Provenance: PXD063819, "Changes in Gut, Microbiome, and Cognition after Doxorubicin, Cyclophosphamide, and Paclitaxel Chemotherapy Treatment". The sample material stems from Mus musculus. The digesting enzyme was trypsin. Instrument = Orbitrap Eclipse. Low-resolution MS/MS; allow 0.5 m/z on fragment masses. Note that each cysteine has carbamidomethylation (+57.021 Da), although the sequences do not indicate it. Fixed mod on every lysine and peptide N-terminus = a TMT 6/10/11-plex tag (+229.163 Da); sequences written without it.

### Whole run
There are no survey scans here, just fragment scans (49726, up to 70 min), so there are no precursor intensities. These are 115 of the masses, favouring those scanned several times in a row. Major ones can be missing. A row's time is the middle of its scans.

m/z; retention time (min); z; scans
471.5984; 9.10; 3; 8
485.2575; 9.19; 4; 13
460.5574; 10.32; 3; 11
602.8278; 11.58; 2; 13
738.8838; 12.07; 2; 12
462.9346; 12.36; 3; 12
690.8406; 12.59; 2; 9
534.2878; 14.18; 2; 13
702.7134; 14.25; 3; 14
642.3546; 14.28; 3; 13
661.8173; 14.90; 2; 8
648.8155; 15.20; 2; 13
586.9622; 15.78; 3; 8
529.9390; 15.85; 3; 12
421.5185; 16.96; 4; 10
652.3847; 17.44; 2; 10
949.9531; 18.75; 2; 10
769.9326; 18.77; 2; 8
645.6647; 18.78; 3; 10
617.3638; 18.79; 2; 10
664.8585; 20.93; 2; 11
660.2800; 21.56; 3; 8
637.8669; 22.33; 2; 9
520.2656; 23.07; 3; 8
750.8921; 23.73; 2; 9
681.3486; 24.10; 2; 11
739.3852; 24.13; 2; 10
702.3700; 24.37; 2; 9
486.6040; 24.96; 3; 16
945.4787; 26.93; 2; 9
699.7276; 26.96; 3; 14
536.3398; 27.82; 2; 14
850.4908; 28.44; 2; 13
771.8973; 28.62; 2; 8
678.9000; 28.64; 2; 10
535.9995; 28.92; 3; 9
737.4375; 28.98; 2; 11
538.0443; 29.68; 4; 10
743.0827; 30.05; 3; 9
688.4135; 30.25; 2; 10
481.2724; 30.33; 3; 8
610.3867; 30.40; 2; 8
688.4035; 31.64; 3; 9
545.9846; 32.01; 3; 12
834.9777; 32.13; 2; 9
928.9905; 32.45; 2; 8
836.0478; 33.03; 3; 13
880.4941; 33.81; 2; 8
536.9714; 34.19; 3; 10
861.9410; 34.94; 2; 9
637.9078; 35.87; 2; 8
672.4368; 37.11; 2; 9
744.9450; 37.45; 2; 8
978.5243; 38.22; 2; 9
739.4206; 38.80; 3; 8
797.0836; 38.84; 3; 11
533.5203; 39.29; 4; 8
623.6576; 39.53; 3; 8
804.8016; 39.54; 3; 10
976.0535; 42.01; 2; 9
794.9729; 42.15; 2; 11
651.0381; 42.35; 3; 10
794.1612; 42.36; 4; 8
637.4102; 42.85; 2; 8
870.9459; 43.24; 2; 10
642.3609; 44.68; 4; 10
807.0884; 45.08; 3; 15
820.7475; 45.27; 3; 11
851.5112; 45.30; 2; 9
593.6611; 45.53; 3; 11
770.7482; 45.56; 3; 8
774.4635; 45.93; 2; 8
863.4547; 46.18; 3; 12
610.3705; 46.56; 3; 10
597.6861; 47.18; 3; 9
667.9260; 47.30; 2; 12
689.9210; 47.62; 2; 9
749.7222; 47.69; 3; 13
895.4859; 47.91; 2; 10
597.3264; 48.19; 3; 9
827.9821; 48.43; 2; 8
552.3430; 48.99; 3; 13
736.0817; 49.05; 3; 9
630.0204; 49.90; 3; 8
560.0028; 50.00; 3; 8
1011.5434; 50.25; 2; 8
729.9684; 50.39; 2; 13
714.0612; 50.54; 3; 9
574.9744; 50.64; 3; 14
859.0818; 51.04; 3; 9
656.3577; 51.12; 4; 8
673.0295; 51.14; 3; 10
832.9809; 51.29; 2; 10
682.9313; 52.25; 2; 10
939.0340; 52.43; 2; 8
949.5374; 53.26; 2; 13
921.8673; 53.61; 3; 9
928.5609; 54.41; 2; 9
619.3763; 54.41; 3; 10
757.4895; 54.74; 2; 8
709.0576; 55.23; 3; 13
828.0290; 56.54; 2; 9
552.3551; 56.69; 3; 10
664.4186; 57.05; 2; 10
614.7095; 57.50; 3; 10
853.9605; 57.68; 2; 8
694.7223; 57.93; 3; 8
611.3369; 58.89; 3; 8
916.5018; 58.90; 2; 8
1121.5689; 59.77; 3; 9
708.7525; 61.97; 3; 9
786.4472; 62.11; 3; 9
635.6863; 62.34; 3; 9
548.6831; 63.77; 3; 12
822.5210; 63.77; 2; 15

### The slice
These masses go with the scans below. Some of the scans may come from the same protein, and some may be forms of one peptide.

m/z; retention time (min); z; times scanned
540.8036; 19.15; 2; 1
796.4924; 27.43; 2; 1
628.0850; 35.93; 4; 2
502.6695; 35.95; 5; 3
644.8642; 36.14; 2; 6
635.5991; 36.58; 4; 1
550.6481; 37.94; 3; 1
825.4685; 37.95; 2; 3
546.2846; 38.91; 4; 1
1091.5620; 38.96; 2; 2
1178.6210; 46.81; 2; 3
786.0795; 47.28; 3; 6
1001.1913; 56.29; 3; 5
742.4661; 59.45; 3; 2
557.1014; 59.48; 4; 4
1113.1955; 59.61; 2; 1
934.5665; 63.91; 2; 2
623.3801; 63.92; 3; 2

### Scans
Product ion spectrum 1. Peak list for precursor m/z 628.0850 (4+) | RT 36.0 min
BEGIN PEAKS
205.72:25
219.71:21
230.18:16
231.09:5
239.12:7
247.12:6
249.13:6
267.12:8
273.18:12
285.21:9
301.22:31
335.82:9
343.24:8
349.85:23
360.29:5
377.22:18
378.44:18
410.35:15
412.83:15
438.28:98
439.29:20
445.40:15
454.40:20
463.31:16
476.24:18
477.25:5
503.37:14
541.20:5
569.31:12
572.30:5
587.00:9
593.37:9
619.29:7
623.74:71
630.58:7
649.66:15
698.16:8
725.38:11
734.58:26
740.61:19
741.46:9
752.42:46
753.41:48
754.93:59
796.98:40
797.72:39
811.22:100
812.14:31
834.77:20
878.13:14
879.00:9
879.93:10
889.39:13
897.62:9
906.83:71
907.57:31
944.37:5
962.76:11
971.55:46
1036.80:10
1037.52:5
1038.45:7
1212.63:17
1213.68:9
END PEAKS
Peptide candidates:
  AHMEGSTVVRPLLHEFVSDR	0.99
Explained peaks:
219.71  b2^2
239.12  y4^2
273.18  a1 or y2-NH3
285.21  b3^2
301.22  b1
349.85  b4^2
360.29  y3-NH3
377.22  y3
378.44  b5^2
410.35  a2
438.28  b2
439.29  b2+i
445.40  y7^2
476.24  y4
477.25  y4+i
503.37  b12^3
569.31  b3
587.00  b14^3
623.74  precursor-H2O^4
649.66  b10^2
725.38  y12-H2O^2
734.58  y12^2
752.42  y6
811.22  b13^2
834.77  y14^2
878.13  y15^2
879.93  b14^2
889.39  y7
897.62  y16-H2O^2
906.83  y16^2
944.37  b15^2
1036.80  y18^2
1212.63  y10
1213.68  y10+i

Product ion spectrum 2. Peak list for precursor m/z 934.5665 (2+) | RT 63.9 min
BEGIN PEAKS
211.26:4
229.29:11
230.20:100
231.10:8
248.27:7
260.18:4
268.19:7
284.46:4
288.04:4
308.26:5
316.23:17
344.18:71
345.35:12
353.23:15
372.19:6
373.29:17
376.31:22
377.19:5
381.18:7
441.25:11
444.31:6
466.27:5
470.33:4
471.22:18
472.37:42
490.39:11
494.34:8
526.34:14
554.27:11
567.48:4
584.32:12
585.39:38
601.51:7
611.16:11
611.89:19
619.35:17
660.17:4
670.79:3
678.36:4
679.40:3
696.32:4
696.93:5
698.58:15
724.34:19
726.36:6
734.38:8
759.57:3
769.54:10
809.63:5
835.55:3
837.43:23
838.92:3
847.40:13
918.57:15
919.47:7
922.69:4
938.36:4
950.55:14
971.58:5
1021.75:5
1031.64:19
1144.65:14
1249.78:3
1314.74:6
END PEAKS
Peptide candidates:
  NPLGLLIALDENK	0.99
Explained peaks:
316.23  a1
344.18  b1
376.31  y1
377.19  y1+i
441.25  b2
472.37  y2-H2O
490.39  y2
526.34  a3
554.27  b3
611.16  b4
619.35  y3
696.32  a5
724.34  b5
734.38  y4
837.43  b6
847.40  y5
918.57  y6
919.47  y6+i
922.69  a7
950.55  b7
1021.75  b8
1031.64  y7
1144.65  y8
1249.78  b10
1314.74  y10

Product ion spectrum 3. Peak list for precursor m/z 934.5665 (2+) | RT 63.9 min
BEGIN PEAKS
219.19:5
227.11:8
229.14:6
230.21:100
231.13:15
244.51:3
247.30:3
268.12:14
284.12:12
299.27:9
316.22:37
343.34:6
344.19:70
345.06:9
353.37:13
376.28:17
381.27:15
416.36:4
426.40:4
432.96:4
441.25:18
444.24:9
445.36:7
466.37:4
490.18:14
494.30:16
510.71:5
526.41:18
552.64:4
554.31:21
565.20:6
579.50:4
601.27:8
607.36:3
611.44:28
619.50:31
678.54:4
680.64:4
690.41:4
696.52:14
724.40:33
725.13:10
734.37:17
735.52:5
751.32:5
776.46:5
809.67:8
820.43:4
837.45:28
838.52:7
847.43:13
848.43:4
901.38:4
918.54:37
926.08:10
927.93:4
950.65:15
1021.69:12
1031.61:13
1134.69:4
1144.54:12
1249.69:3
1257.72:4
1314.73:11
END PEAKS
Same precursor as scan 2 and at about the same time. Recurring here: scan 2's y2, y3, y4, y5, y6, y7, y8 and y10.
Peptide candidates:
  NPLGLLIALDENK	0.99
Explained peaks:
316.22  a1
344.19  b1
376.28  y1
441.25  b2
490.18  y2
526.41  a3
554.31  b3
601.27  y3-H2O
611.44  b4
619.50  y3
696.52  a5
724.40  b5
734.37  y4
735.52  y4+i
820.43  b6-NH3
837.45  b6
838.52  b6+i
847.43  y5
848.43  y5+i
901.38  y6-NH3
918.54  y6
950.65  b7
1021.69  b8
1031.61  y7
1134.69  b9
1144.54  y8
1249.69  b10
1257.72  y9
1314.73  y10

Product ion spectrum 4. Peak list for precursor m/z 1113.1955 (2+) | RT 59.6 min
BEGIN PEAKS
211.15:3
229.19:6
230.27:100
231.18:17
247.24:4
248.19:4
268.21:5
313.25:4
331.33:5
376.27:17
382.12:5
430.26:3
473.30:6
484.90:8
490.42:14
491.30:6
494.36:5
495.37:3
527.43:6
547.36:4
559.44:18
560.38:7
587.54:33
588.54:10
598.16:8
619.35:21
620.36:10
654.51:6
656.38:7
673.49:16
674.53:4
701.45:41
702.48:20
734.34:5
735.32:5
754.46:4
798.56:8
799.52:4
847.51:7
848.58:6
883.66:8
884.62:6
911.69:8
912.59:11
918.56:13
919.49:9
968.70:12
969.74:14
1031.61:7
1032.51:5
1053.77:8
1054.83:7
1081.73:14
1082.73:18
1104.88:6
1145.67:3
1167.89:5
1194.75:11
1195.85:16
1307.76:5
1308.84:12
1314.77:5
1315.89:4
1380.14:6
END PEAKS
Relative to scan 2, this peptide measures about 357.26 Da heavier. The peaks in common include that scan's y1, y2, y3, y4, y5, y6, y7 and y10. Shifted by that mass: scan 2's b1 to 701.45 (b2 here), b2 to 798.56 (b3 here), b3 to 911.69 (b4 here), b4 to 968.70 (b5 here), b5 to 1081.73 (b6 here).
Peptide candidates:
  KNPLGLLIALDENK	0.99
Explained peaks:
376.27  y1
473.30  y2-NH3
490.42  y2
559.44  a1
587.54  b1
588.54  b1+i
598.16  b7^2
619.35  y3
620.36  y3+i
673.49  a2
701.45  b2
702.48  b2+i
734.34  y4
798.56  b3
799.52  b3+i
847.51  y5
883.66  a4
911.69  b4
918.56  y6
919.49  y6+i
968.70  b5
1031.61  y7
1032.51  y7+i
1053.77  a6
1081.73  b6
1194.75  b7
1314.77  y10
1315.89  y10+i

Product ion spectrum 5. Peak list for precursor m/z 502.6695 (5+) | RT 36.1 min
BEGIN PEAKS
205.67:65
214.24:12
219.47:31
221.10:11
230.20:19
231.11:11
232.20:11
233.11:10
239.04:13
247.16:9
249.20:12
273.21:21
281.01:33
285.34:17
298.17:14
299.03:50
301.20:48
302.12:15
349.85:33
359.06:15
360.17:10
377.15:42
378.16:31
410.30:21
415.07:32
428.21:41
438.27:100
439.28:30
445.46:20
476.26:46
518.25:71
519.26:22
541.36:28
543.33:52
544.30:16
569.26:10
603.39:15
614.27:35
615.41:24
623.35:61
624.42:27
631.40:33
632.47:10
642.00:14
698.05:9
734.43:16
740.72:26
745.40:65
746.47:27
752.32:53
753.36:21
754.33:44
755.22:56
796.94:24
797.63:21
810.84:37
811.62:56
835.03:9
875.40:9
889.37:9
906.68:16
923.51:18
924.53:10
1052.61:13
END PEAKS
The same neutral mass as scan 1, in a different charge state and at about the same time. Recurring here: scan 1's b3^2, b4^2, b13^2, y3, y4, y6, y7 and y16^2.
Peptide candidates:
  AHMEGSTVVRPLLHEFVSDR	0.99
Explained peaks:
273.21  a1
285.34  b3^2
301.20  b1
349.85  b4^2
377.15  y3
410.30  a2
438.27  b2
439.28  b2+i
476.26  y4
541.36  a3 or b13^3
569.26  b3
623.35  y5
624.42  y5+i
698.05  b11^2
734.43  y12^2 or y6-H2O
752.32  y6
753.36  y6+i
754.33  b12^2
755.22  b5
810.84  b13^2
889.37  y7
906.68  y16^2

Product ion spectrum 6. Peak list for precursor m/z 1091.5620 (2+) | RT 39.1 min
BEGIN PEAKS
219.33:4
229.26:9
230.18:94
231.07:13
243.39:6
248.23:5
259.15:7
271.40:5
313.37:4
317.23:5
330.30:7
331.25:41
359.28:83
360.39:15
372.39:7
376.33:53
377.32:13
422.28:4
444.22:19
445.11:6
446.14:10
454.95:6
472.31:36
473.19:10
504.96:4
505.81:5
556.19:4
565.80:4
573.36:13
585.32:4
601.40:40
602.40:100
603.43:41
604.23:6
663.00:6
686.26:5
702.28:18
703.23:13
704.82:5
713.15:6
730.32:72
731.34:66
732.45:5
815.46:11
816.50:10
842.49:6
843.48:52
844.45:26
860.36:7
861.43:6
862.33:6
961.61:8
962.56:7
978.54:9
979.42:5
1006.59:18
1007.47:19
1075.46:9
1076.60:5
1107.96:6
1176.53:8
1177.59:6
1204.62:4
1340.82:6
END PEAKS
Peptide candidates:
  EIEELYTNTEEPEK	0.99
Explained peaks:
331.25  a1
359.28  b1
360.39  b1+i
376.33  y1
377.32  y1+i
444.22  a2
472.31  b2
473.19  b2+i
573.36  a3
585.32  y3-NH3
601.40  b3
602.40  y3
603.43  y3+i
702.28  a4
730.32  b4
815.46  a5
842.49  y5-H2O
843.48  b5
844.45  b5+i
860.36  y5
961.61  y6
978.54  a6
1006.59  b6
1075.46  y7
1076.60  y7+i
1176.53  y8
1177.59  y8+i
1204.62  b8-NH3

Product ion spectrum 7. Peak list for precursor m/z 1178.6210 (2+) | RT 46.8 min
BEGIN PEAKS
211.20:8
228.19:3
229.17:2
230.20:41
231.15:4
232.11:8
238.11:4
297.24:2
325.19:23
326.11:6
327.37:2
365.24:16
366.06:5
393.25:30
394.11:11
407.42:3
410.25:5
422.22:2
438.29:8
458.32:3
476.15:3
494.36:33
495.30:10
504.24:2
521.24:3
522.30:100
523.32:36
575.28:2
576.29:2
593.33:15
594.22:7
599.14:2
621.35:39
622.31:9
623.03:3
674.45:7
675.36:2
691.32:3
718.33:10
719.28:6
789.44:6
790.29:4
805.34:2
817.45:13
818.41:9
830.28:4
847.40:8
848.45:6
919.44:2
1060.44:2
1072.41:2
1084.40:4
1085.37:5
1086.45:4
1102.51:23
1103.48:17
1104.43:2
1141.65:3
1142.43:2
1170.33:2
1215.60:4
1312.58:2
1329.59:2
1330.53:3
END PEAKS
Peptide candidates:
  YEVPVPLNIPSAPSSTNEGR	0.99
Explained peaks:
232.11  y2
365.24  a1
393.25  b1
394.11  b1+i
494.36  a2
504.24  b2-H2O
522.30  b2
523.32  b2+i
576.29  y5
593.33  a3
621.35  b3
622.31  b3+i
718.33  b4
789.44  a5
817.45  b5
830.28  y8-NH3
847.40  y8
1102.51  y11
1103.48  y11+i
1141.65  b8
1215.60  y12
1312.58  y13-NH3
1329.59  y13

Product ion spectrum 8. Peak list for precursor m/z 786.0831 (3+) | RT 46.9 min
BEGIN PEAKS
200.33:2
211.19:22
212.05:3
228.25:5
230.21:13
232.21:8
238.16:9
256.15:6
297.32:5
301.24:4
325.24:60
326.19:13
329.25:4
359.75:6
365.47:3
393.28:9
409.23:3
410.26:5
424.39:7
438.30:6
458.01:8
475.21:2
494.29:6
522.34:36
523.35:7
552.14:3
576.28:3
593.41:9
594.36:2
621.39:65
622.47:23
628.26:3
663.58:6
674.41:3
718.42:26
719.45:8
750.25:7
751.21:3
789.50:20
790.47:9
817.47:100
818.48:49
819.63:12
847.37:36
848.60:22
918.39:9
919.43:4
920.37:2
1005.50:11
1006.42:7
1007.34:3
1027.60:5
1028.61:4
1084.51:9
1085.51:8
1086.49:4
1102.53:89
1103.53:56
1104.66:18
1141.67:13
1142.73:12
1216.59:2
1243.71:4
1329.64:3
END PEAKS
The same neutral mass as scan 7, in a different charge state and at about the same time. Shared peaks include scan 7's b4, b5, b8, y2, y5, y8, y11 and y13.
Peptide candidates:
  YEVPVPLNIPSAPSSTNEGR	0.99
Explained peaks:
232.21  y2
238.16  y4^2
393.28  b1
424.39  y8^2
475.21  y4
522.34  b2
523.35  b2+i
576.28  y5
593.41  a3
621.39  b3
622.47  b3+i
718.42  b4
719.45  b4+i
750.25  y7
751.21  y7+i
789.50  a5
817.47  b5
818.48  b5+i
847.37  y8
918.39  y9
919.43  y9+i
1005.50  y10
1006.42  y10+i
1027.60  b7
1084.51  y11-H2O
1102.53  y11
1103.53  y11+i
1141.67  b8
1142.73  b8+i
1329.64  y13

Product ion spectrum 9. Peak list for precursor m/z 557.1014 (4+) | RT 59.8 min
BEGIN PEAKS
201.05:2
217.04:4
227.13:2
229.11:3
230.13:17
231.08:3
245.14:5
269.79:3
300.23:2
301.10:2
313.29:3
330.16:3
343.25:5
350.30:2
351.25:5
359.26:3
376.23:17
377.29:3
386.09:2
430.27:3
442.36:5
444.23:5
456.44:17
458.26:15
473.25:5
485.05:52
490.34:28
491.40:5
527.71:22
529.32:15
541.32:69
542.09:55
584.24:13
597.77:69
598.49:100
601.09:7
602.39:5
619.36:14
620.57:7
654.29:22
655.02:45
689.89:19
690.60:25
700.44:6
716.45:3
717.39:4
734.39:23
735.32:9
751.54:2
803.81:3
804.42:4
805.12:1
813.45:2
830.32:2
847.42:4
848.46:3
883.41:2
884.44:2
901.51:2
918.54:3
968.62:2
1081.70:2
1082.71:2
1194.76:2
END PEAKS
The same neutral mass as scan 4, at another charge and at about the same time. Recurring here: scan 4's b7, b7^2, y1, y2, y3, y4, y5 and y6.
Peptide candidates:
  KNPLGLLIALDENK	0.99
Explained peaks:
351.25  b2^2
359.26  y1-NH3
376.23  y1
377.29  y1+i
456.44  b4^2
473.25  y2-NH3
485.05  b5^2
490.34  y2
491.40  y2+i
541.32  b6^2
597.77  b7^2
602.39  y3-NH3
619.36  y3
654.29  b8^2
689.89  b9^2
716.45  y4-H2O
717.39  y4-NH3
734.39  y4
735.32  y4+i
847.42  y5
848.46  y5+i
918.54  y6
968.62  b5
1081.70  b6
1082.71  b6+i
1194.76  b7

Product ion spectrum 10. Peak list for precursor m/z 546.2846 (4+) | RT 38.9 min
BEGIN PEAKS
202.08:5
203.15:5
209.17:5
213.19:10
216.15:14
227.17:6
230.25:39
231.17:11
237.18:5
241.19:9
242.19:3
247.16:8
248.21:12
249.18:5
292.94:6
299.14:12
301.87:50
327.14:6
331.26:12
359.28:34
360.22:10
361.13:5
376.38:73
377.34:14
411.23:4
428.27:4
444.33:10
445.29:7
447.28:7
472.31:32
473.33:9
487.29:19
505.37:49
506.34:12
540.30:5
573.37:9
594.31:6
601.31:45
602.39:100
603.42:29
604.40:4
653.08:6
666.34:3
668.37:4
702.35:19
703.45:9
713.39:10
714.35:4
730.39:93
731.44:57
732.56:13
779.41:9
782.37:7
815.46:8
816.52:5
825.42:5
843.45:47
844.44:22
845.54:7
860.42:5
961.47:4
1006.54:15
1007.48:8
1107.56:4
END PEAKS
Same neutral mass as scan 6, in a different charge state and at about the same time. Recurring here: that scan's b3, b4, b5, b6, y1, y3, y5 and y6.
Peptide candidates:
  EIEELYTNTEEPEK	0.99
Explained peaks:
301.87  y3^2
331.26  a1
359.28  b1
360.22  b1+i
376.38  y1
377.34  y1+i
444.33  a2
472.31  b2
473.33  b2+i
487.29  y2-H2O
505.37  y2
506.34  y2+i
573.37  a3
601.31  b3
602.39  y3
603.42  y3+i
713.39  y4-H2O or b4-NH3
730.39  b4
731.44  y4
732.56  y4+i
815.46  a5
825.42  b5-H2O
843.45  b5
844.44  b5+i
860.42  y5
961.47  y6
1006.54  b6
1007.48  b6+i
1107.56  b7

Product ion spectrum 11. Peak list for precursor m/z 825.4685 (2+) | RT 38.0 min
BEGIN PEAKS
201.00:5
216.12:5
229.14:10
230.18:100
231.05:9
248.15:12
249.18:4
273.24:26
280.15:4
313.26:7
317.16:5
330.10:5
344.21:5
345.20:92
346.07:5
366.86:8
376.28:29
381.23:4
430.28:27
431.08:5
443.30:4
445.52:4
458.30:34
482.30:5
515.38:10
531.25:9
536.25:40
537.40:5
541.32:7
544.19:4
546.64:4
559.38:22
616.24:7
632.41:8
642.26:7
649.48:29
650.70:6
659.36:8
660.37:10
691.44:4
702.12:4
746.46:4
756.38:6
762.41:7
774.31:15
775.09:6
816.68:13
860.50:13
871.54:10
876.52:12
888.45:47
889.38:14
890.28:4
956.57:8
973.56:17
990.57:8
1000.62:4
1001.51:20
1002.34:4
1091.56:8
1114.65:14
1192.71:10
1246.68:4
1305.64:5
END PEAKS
Peptide candidates:
  DLTTNNILCK	0.99
Explained peaks:
317.16  a1
345.20  b1
376.28  y1
430.28  a2
458.30  b2
531.25  a3
536.25  y2
537.40  y2+i
541.32  b3-H2O
559.38  b3
642.26  b4-H2O
649.48  y3
660.37  b4
746.46  a5
756.38  b5-H2O
762.41  y4
774.31  b5
816.68  precursor-H2O^2
860.50  a6
876.52  y5
888.45  b6
889.38  b6+i
973.56  y6-NH3 or a7
990.57  y6
1001.51  b7
1002.34  b7+i
1091.56  y7
1114.65  b8
1192.71  y8
1246.68  a9
1305.64  y9

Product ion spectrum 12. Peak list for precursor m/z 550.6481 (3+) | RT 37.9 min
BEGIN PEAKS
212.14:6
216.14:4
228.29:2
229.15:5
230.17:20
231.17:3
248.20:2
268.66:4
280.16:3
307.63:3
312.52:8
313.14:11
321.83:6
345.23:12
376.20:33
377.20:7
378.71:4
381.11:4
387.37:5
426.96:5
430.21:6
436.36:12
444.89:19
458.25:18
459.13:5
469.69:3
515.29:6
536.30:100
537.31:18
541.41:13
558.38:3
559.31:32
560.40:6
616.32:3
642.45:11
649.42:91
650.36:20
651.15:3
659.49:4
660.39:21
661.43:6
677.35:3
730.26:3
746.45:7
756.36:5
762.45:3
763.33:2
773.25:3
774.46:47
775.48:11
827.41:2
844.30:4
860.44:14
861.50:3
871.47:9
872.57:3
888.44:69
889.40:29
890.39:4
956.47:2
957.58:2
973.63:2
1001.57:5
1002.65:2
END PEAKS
Same neutral mass as scan 11, at another charge and at about the same time. The peaks in common include scan 11's b4, b5, b6, b7, y1, y2, y3 and y4.
Peptide candidates:
  DLTTNNILCK	0.99
Explained peaks:
268.66  y2^2
345.23  b1
376.20  y1
377.20  y1+i
378.71  b5-H2O^2
444.89  b6^2
458.25  b2
459.13  b2+i
536.30  y2
537.31  y2+i
541.41  b3-H2O
559.31  b3
560.40  b3+i
642.45  b4-H2O
649.42  y3
650.36  y3+i
660.39  b4
661.43  b4+i
756.36  b5-H2O
762.45  y4
763.33  y4+i
774.46  b5
775.48  b5+i
860.44  a6
871.47  b6-NH3
872.57  b6-NH3+i
888.44  b6
889.40  b6+i
1001.57  b7
1002.65  b7+i

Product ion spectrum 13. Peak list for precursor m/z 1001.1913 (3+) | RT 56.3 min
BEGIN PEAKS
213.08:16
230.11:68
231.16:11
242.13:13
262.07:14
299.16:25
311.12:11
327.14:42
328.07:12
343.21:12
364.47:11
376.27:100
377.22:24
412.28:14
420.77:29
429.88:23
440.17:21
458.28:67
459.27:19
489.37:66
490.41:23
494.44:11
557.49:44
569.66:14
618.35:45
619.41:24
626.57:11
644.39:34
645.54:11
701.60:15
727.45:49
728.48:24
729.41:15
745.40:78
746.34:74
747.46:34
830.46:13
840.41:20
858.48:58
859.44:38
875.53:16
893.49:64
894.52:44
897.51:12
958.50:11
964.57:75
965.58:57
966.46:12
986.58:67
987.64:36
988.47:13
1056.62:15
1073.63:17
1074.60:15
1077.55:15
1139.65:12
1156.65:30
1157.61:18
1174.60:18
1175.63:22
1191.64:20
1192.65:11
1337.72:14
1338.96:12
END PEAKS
Peptide candidates:
  LDVSTLQSTYM(+15.99)NPDNLAFQEIK	0.99
Explained peaks:
343.21  b1
376.27  y1
377.22  y1+i
429.88  b6^2
458.28  b2
459.27  b2+i
489.37  y2
490.41  y2+i
557.49  b3
618.35  y3
619.41  y3+i
644.39  b4
645.54  b4+i
727.45  b5-H2O
745.40  b5
858.48  b6
859.44  b6+i
875.53  y5-H2O
893.49  y5
894.52  y5+i
964.57  y6
965.58  y6+i
986.58  b7
987.64  b7+i
1056.62  b8-NH3
1073.63  b8
1074.60  b8+i
1077.55  y7
1156.65  b9-H2O
1174.60  b9
1191.64  y8
1337.72  b10

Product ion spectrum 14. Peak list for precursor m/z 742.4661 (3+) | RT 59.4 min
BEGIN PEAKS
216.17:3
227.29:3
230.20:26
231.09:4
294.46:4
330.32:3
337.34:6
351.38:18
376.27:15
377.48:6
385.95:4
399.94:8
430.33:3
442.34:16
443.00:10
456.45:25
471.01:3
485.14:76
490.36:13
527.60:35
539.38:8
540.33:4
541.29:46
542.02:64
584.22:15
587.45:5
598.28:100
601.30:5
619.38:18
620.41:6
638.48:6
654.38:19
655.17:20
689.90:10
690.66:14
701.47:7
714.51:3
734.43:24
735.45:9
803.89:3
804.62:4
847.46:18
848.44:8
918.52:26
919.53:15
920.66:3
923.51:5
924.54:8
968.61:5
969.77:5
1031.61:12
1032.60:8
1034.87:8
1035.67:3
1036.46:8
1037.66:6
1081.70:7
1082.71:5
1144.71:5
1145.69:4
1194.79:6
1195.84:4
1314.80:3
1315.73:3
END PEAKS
Same neutral mass as scan 4, at another charge and at about the same time. Recurring here: that scan's y1, y2, y3, y4, y5, y6, y7 and y10.
Peptide candidates:
  KNPLGLLIALDENK	0.99
Explained peaks:
294.46  b1^2
351.38  b2^2
376.27  y1
399.94  b3^2
456.45  b4^2
485.14  b5^2
490.36  y2
541.29  b6^2
587.45  b1
598.28  b7^2
601.30  y3-H2O
619.38  y3
654.38  b8^2
689.90  b9^2
701.47  b2
714.51  y11^2
734.43  y4
735.45  y4+i
847.46  y5
848.44  y5+i
918.52  y6
919.53  y6+i
968.61  b5
1031.61  y7
1032.60  y7+i
1081.70  b6
1082.71  b6+i
1144.71  y8
1145.69  y8+i
1194.79  b7
1195.84  b7+i
1314.80  y10
1315.73  y10+i

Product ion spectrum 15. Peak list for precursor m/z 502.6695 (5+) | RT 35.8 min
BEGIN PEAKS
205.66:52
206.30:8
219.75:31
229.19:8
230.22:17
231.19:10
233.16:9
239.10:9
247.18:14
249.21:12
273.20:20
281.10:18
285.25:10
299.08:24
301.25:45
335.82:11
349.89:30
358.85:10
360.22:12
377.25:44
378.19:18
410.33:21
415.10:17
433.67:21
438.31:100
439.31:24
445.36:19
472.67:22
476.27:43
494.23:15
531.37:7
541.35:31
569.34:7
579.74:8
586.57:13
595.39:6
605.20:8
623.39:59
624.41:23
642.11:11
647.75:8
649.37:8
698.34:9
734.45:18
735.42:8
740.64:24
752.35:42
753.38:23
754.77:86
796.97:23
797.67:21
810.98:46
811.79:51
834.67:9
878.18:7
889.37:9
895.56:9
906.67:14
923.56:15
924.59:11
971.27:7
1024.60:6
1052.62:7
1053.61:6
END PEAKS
The same precursor as scan 5 and at about the same time. The peaks in common include that scan's b12^2, b13^2, y3, y4, y5, y6, y7 and y16^2.
Peptide candidates:
  AHMEGSTVVRPLLHEFVSDR	0.99
Explained peaks:
219.75  b2^2
273.20  y2-NH3 or a1
285.25  b3^2
301.25  b1
349.89  b4^2
360.22  y3-NH3
377.25  y3
410.33  a2
438.31  b2
439.31  b2+i
445.36  y7^2
476.27  y4
541.35  a3
569.34  b3
623.39  y5
624.41  y5+i
647.75  y17^3
649.37  b10^2
698.34  b4 or b11^2
734.45  y12^2 or y6-H2O
752.35  y6
753.38  y6+i
754.77  b12^2
810.98  b13^2
834.67  y14^2
878.18  y15^2
889.37  y7
906.67  y16^2
971.27  y17^2
1024.60  b8-H2O

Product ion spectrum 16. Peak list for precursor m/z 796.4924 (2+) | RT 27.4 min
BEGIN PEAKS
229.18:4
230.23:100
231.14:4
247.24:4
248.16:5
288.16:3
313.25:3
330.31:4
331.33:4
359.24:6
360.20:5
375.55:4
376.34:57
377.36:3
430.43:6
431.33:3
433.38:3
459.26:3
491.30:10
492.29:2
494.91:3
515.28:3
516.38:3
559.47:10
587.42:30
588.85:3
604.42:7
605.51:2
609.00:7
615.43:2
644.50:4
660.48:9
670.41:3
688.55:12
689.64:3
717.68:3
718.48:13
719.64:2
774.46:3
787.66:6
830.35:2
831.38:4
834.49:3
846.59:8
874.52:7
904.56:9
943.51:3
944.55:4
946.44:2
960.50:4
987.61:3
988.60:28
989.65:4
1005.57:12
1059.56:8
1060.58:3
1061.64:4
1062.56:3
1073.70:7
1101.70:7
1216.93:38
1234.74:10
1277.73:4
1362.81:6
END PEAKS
Peptide candidates:
  KTWNIDK	0.99
Explained peaks:
359.24  y1-NH3
376.34  y1
377.36  y1+i
491.30  y2
492.29  y2+i
559.47  a1
587.42  b1
604.42  y3
605.51  y3+i
660.48  a2
670.41  b2-H2O
688.55  b2
689.64  b2+i
718.48  y4
719.64  y4+i
787.66  precursor-H2O^2
846.59  a3
874.52  b3
904.56  y5
987.61  y6-H2O
988.60  b4
989.65  b4+i
1005.57  y6
1073.70  a5
1101.70  b5

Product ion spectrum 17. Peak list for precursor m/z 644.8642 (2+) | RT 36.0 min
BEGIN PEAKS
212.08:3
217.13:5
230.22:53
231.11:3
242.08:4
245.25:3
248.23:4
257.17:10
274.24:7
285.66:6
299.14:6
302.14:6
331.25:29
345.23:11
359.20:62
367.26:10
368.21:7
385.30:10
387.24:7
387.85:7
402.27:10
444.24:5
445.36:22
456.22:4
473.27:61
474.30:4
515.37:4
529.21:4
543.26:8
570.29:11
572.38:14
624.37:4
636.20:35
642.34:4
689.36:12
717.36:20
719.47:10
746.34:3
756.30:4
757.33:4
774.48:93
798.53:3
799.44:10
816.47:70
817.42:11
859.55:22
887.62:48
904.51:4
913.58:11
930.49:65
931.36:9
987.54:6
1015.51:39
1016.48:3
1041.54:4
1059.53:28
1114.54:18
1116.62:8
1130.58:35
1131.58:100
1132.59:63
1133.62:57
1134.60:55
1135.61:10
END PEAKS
Peptide candidates:
  ENPFGIQVR	0.99
Explained peaks:
257.17  y2-NH3
274.24  y2
331.25  a1
359.20  b1
385.30  y3-NH3
402.27  y3
445.36  a2
456.22  b2-NH3
473.27  b2
474.30  b2+i
515.37  y4
570.29  b3
572.38  y5
636.20  precursor-H2O^2
689.36  a4
717.36  b4
719.47  y6
746.34  a5
756.30  b5-H2O
774.48  b5
798.53  y7-H2O
799.44  y7-NH3
816.47  y7
817.42  y7+i
887.62  b6
913.58  y8-NH3
930.49  y8
931.36  y8+i
987.54  a7
1015.51  b7
1016.48  b7+i
1114.54  b8

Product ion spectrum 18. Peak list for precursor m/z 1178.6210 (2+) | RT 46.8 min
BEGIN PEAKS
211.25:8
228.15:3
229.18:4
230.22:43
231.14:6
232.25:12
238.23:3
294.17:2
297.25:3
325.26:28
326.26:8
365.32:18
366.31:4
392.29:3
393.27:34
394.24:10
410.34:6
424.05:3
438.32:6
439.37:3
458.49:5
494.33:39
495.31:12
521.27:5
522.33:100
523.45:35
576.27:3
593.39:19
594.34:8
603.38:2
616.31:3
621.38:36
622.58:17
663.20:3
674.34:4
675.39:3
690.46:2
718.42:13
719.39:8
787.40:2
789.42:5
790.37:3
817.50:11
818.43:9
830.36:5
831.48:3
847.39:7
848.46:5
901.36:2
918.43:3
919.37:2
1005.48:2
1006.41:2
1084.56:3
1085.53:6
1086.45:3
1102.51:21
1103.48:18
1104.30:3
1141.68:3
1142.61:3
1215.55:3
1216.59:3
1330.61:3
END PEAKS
Same precursor as scan 7 and at about the same time. Recurring here: that scan's b4, b5, b8, y2, y5, y8, y11 and y12.
Peptide candidates:
  YEVPVPLNIPSAPSSTNEGR	0.99
Explained peaks:
232.25  y2
365.32  a1
393.27  b1
394.24  b1+i
494.33  a2
522.33  b2
523.45  b2+i
576.27  y5
593.39  a3
603.38  b3-H2O
621.38  b3
622.58  b3+i
663.20  y6
690.46  a4
718.42  b4
719.39  b4+i
789.42  a5
817.50  b5
830.36  y8-NH3
831.48  y8-NH3+i
847.39  y8
901.36  y9-NH3
918.43  y9
919.37  y9+i
1005.48  y10
1084.56  y11-H2O
1085.53  y11-NH3
1086.45  y11-NH3+i
1102.51  y11
1103.48  y11+i
1141.68  b8
1215.55  y12

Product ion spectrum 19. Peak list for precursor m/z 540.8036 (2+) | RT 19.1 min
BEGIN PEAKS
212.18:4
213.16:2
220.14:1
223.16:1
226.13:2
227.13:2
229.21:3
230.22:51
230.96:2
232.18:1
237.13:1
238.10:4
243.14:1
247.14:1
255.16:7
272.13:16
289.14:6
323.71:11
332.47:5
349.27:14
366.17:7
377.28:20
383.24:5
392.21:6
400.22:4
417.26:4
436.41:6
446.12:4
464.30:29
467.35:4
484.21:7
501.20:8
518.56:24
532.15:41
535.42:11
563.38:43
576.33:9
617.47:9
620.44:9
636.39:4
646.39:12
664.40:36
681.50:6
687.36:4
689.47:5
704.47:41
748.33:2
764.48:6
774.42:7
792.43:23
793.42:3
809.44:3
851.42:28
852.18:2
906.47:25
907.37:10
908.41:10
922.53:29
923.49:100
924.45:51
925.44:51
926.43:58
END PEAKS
Peptide candidates:
  FSVTQNR	0.99
Explained peaks:
272.13  y2-NH3
289.14  y2
349.27  a1
377.28  b1
400.22  y3-NH3
417.26  y3
436.41  a2
464.30  b2
501.20  y4-NH3
532.15  precursor-H2O^2
535.42  a3
563.38  b3
617.47  y5
636.39  a4
646.39  b4-H2O
664.40  b4
687.36  y6-NH3
704.47  y6
764.48  a5
774.42  b5-H2O
792.43  b5
793.42  b5+i
906.47  b6
907.37  b6+i

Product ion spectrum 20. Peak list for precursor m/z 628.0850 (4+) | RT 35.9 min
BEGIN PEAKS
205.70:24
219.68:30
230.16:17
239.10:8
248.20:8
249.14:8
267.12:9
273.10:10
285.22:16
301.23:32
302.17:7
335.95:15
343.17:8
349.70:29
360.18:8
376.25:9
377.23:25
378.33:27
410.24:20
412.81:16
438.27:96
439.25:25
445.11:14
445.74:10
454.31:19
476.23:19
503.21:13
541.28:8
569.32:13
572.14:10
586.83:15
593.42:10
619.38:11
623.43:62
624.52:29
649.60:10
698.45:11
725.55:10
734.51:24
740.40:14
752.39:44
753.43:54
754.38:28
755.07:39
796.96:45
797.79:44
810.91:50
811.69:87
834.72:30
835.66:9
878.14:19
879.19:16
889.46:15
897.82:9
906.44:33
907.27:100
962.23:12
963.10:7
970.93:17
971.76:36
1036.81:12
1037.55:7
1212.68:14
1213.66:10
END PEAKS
Same precursor as scan 1 and at about the same time. Shared peaks include scan 1's y6, y7, y10, y12^2, y14^2, y15^2, y16^2 and y18^2.
Peptide candidates:
  AHMEGSTVVRPLLHEFVSDR	0.99
Explained peaks:
219.68  b2^2
239.10  y4^2
273.10  y2-NH3
285.22  b3^2
301.23  b1
349.70  b4^2
360.18  y3-NH3
377.23  y3
378.33  b5^2
410.24  a2
438.27  b2
439.25  b2+i
476.23  y4
569.32  b3
623.43  y5
624.52  y5+i
649.60  b10^2
725.55  y12-H2O^2
734.51  y12^2
752.39  y6
810.91  b13^2
834.72  y14^2
878.14  y15^2
889.46  y7
906.44  y16^2
962.23  y17-H2O^2
970.93  y17^2
1036.81  y18^2
1212.68  y10
1213.66  y10+i

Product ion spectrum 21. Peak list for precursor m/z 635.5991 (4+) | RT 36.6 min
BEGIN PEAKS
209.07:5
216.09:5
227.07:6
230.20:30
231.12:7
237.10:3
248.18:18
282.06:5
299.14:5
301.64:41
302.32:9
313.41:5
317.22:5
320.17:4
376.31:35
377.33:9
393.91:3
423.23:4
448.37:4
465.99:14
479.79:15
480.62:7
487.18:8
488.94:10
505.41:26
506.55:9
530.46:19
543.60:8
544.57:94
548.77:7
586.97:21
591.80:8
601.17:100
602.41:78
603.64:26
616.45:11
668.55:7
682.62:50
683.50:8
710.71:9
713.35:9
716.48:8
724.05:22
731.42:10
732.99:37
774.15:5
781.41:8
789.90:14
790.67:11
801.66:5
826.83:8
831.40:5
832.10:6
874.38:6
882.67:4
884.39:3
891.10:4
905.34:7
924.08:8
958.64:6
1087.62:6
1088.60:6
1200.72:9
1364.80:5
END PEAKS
Against scan 6, the neutral mass is about 357.26 Da heavier. Shared peaks include scan 6's y1 and y3. Shifted by that mass: that scan's b1 to 716.48 (b2 here), b3 to 958.64 (b4 here), b4 to 1087.62 (b5 here), b5 to 1200.72 (b6 here).
Peptide candidates:
  KEIEELYTNTEEPEK	0.99
Explained peaks:
301.64  y3^2
376.31  y1
377.33  y1+i
479.79  b4^2
505.41  y2
506.55  y2+i
544.57  b5^2
601.17  b6^2
602.41  y3
682.62  b7^2
713.35  y4-H2O
716.48  b2
724.05  b8-H2O^2
731.42  y4
732.99  b8^2
789.90  b9^2
801.66  a3
958.64  b4
1087.62  b5
1200.72  b6

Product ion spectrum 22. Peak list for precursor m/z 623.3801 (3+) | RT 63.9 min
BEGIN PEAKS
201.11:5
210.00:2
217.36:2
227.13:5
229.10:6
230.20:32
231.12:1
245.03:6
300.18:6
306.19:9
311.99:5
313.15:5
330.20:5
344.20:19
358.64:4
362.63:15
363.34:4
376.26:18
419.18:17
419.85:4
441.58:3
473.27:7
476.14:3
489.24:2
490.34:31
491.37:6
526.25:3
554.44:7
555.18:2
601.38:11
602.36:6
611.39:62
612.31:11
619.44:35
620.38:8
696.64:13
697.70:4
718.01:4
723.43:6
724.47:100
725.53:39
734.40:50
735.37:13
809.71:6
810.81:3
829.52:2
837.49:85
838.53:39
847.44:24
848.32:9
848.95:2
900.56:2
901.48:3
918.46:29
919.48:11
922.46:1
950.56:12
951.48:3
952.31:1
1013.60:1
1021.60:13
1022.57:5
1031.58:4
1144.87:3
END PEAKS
The same neutral mass as scan 2, in a different charge state and at about the same time. The peaks in common include that scan's b8, y1, y2, y3, y4, y5, y6 and y7.
Peptide candidates:
  NPLGLLIALDENK	0.99
Explained peaks:
306.19  b4^2
344.20  b1
362.63  b5^2
376.26  y1
419.18  b6^2
473.27  y2-NH3
490.34  y2
491.37  y2+i
526.25  a3
554.44  b3
601.38  y3-H2O
611.39  b4
612.31  b4+i
619.44  y3
620.38  y3+i
724.47  b5
725.53  b5+i
734.40  y4
735.37  y4+i
829.52  y5-H2O
837.49  b6
838.53  b6+i
847.44  y5
848.32  y5+i
901.48  y6-NH3
918.46  y6
919.48  y6+i
950.56  b7
951.48  b7+i
1021.60  b8
1022.57  b8+i
1031.58  y7

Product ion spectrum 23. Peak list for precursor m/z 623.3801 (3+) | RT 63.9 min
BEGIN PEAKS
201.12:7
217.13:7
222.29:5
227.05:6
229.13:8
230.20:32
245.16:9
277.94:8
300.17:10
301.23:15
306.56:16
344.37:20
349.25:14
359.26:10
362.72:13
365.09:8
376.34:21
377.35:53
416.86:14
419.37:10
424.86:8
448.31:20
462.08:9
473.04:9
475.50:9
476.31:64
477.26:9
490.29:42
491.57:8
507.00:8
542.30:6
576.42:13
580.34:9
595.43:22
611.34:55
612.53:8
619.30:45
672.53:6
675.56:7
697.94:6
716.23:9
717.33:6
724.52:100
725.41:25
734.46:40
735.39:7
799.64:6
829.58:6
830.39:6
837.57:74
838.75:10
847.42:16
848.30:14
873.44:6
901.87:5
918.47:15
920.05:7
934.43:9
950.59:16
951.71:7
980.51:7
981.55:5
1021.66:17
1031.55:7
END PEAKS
Same precursor as scan 22 and at about the same time. The peaks in common include scan 22's b8, y1, y2, y3, y4, y5, y6 and y7.
Peptide candidates:
  NPLGLLIALDENK	0.99
Explained peaks:
359.26  y1-NH3
376.34  y1
419.37  b6^2
476.31  b7^2
490.29  y2
611.34  b4
612.53  b4+i
619.30  y3
724.52  b5
725.41  b5+i
734.46  y4
735.39  y4+i
830.39  y5-NH3
837.57  b6
838.75  b6+i
847.42  y5
918.47  y6
950.59  b7
951.71  b7+i
1021.66  b8
1031.55  y7

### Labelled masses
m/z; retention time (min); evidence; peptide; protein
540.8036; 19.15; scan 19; FSVTQNR; Mgam
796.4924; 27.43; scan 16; KTWNIDK; Mgam
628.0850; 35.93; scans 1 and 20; AHMEGSTVVRPLLHEFVSDR; Mgam
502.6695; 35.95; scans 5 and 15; AHMEGSTVVRPLLHEFVSDR; Mgam
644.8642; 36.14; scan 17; ENPFGIQVR; Mgam
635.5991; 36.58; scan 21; KEIEELYTNTEEPEK; Mgam
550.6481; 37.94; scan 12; DLTTNNILCK; Mgam
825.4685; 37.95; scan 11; DLTTNNILCK; Mgam
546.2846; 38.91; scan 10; EIEELYTNTEEPEK; Mgam
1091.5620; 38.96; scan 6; EIEELYTNTEEPEK; Mgam
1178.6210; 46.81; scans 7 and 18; YEVPVPLNIPSAPSSTNEGR; Mgam
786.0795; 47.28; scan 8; YEVPVPLNIPSAPSSTNEGR; Mgam
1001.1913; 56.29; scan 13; LDVSTLQSTYM(+15.99)NPDNLAFQEIK; Mgam
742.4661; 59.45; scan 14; KNPLGLLIALDENK; Mgam
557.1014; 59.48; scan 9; KNPLGLLIALDENK; Mgam
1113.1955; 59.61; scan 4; KNPLGLLIALDENK; Mgam
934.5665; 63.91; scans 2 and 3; NPLGLLIALDENK; Mgam
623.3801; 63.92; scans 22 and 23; NPLGLLIALDENK; Mgam

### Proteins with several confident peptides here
- Scans 1, 2, 3, 4, 5, 6, 7, 8, 9, 10, 11, 12, 13, 14, 15, 16, 17, 18, 19, 20, 21, 22 and 23: 11 peptides of Sucrase-isomaltase, intestinal (Mgam, A0A571BF69). These scans cover residues 1931-1950, 1958-1966, 2265-2279, 2495-2521, 2600-2613 and 2628-2666 of its 3616 residues.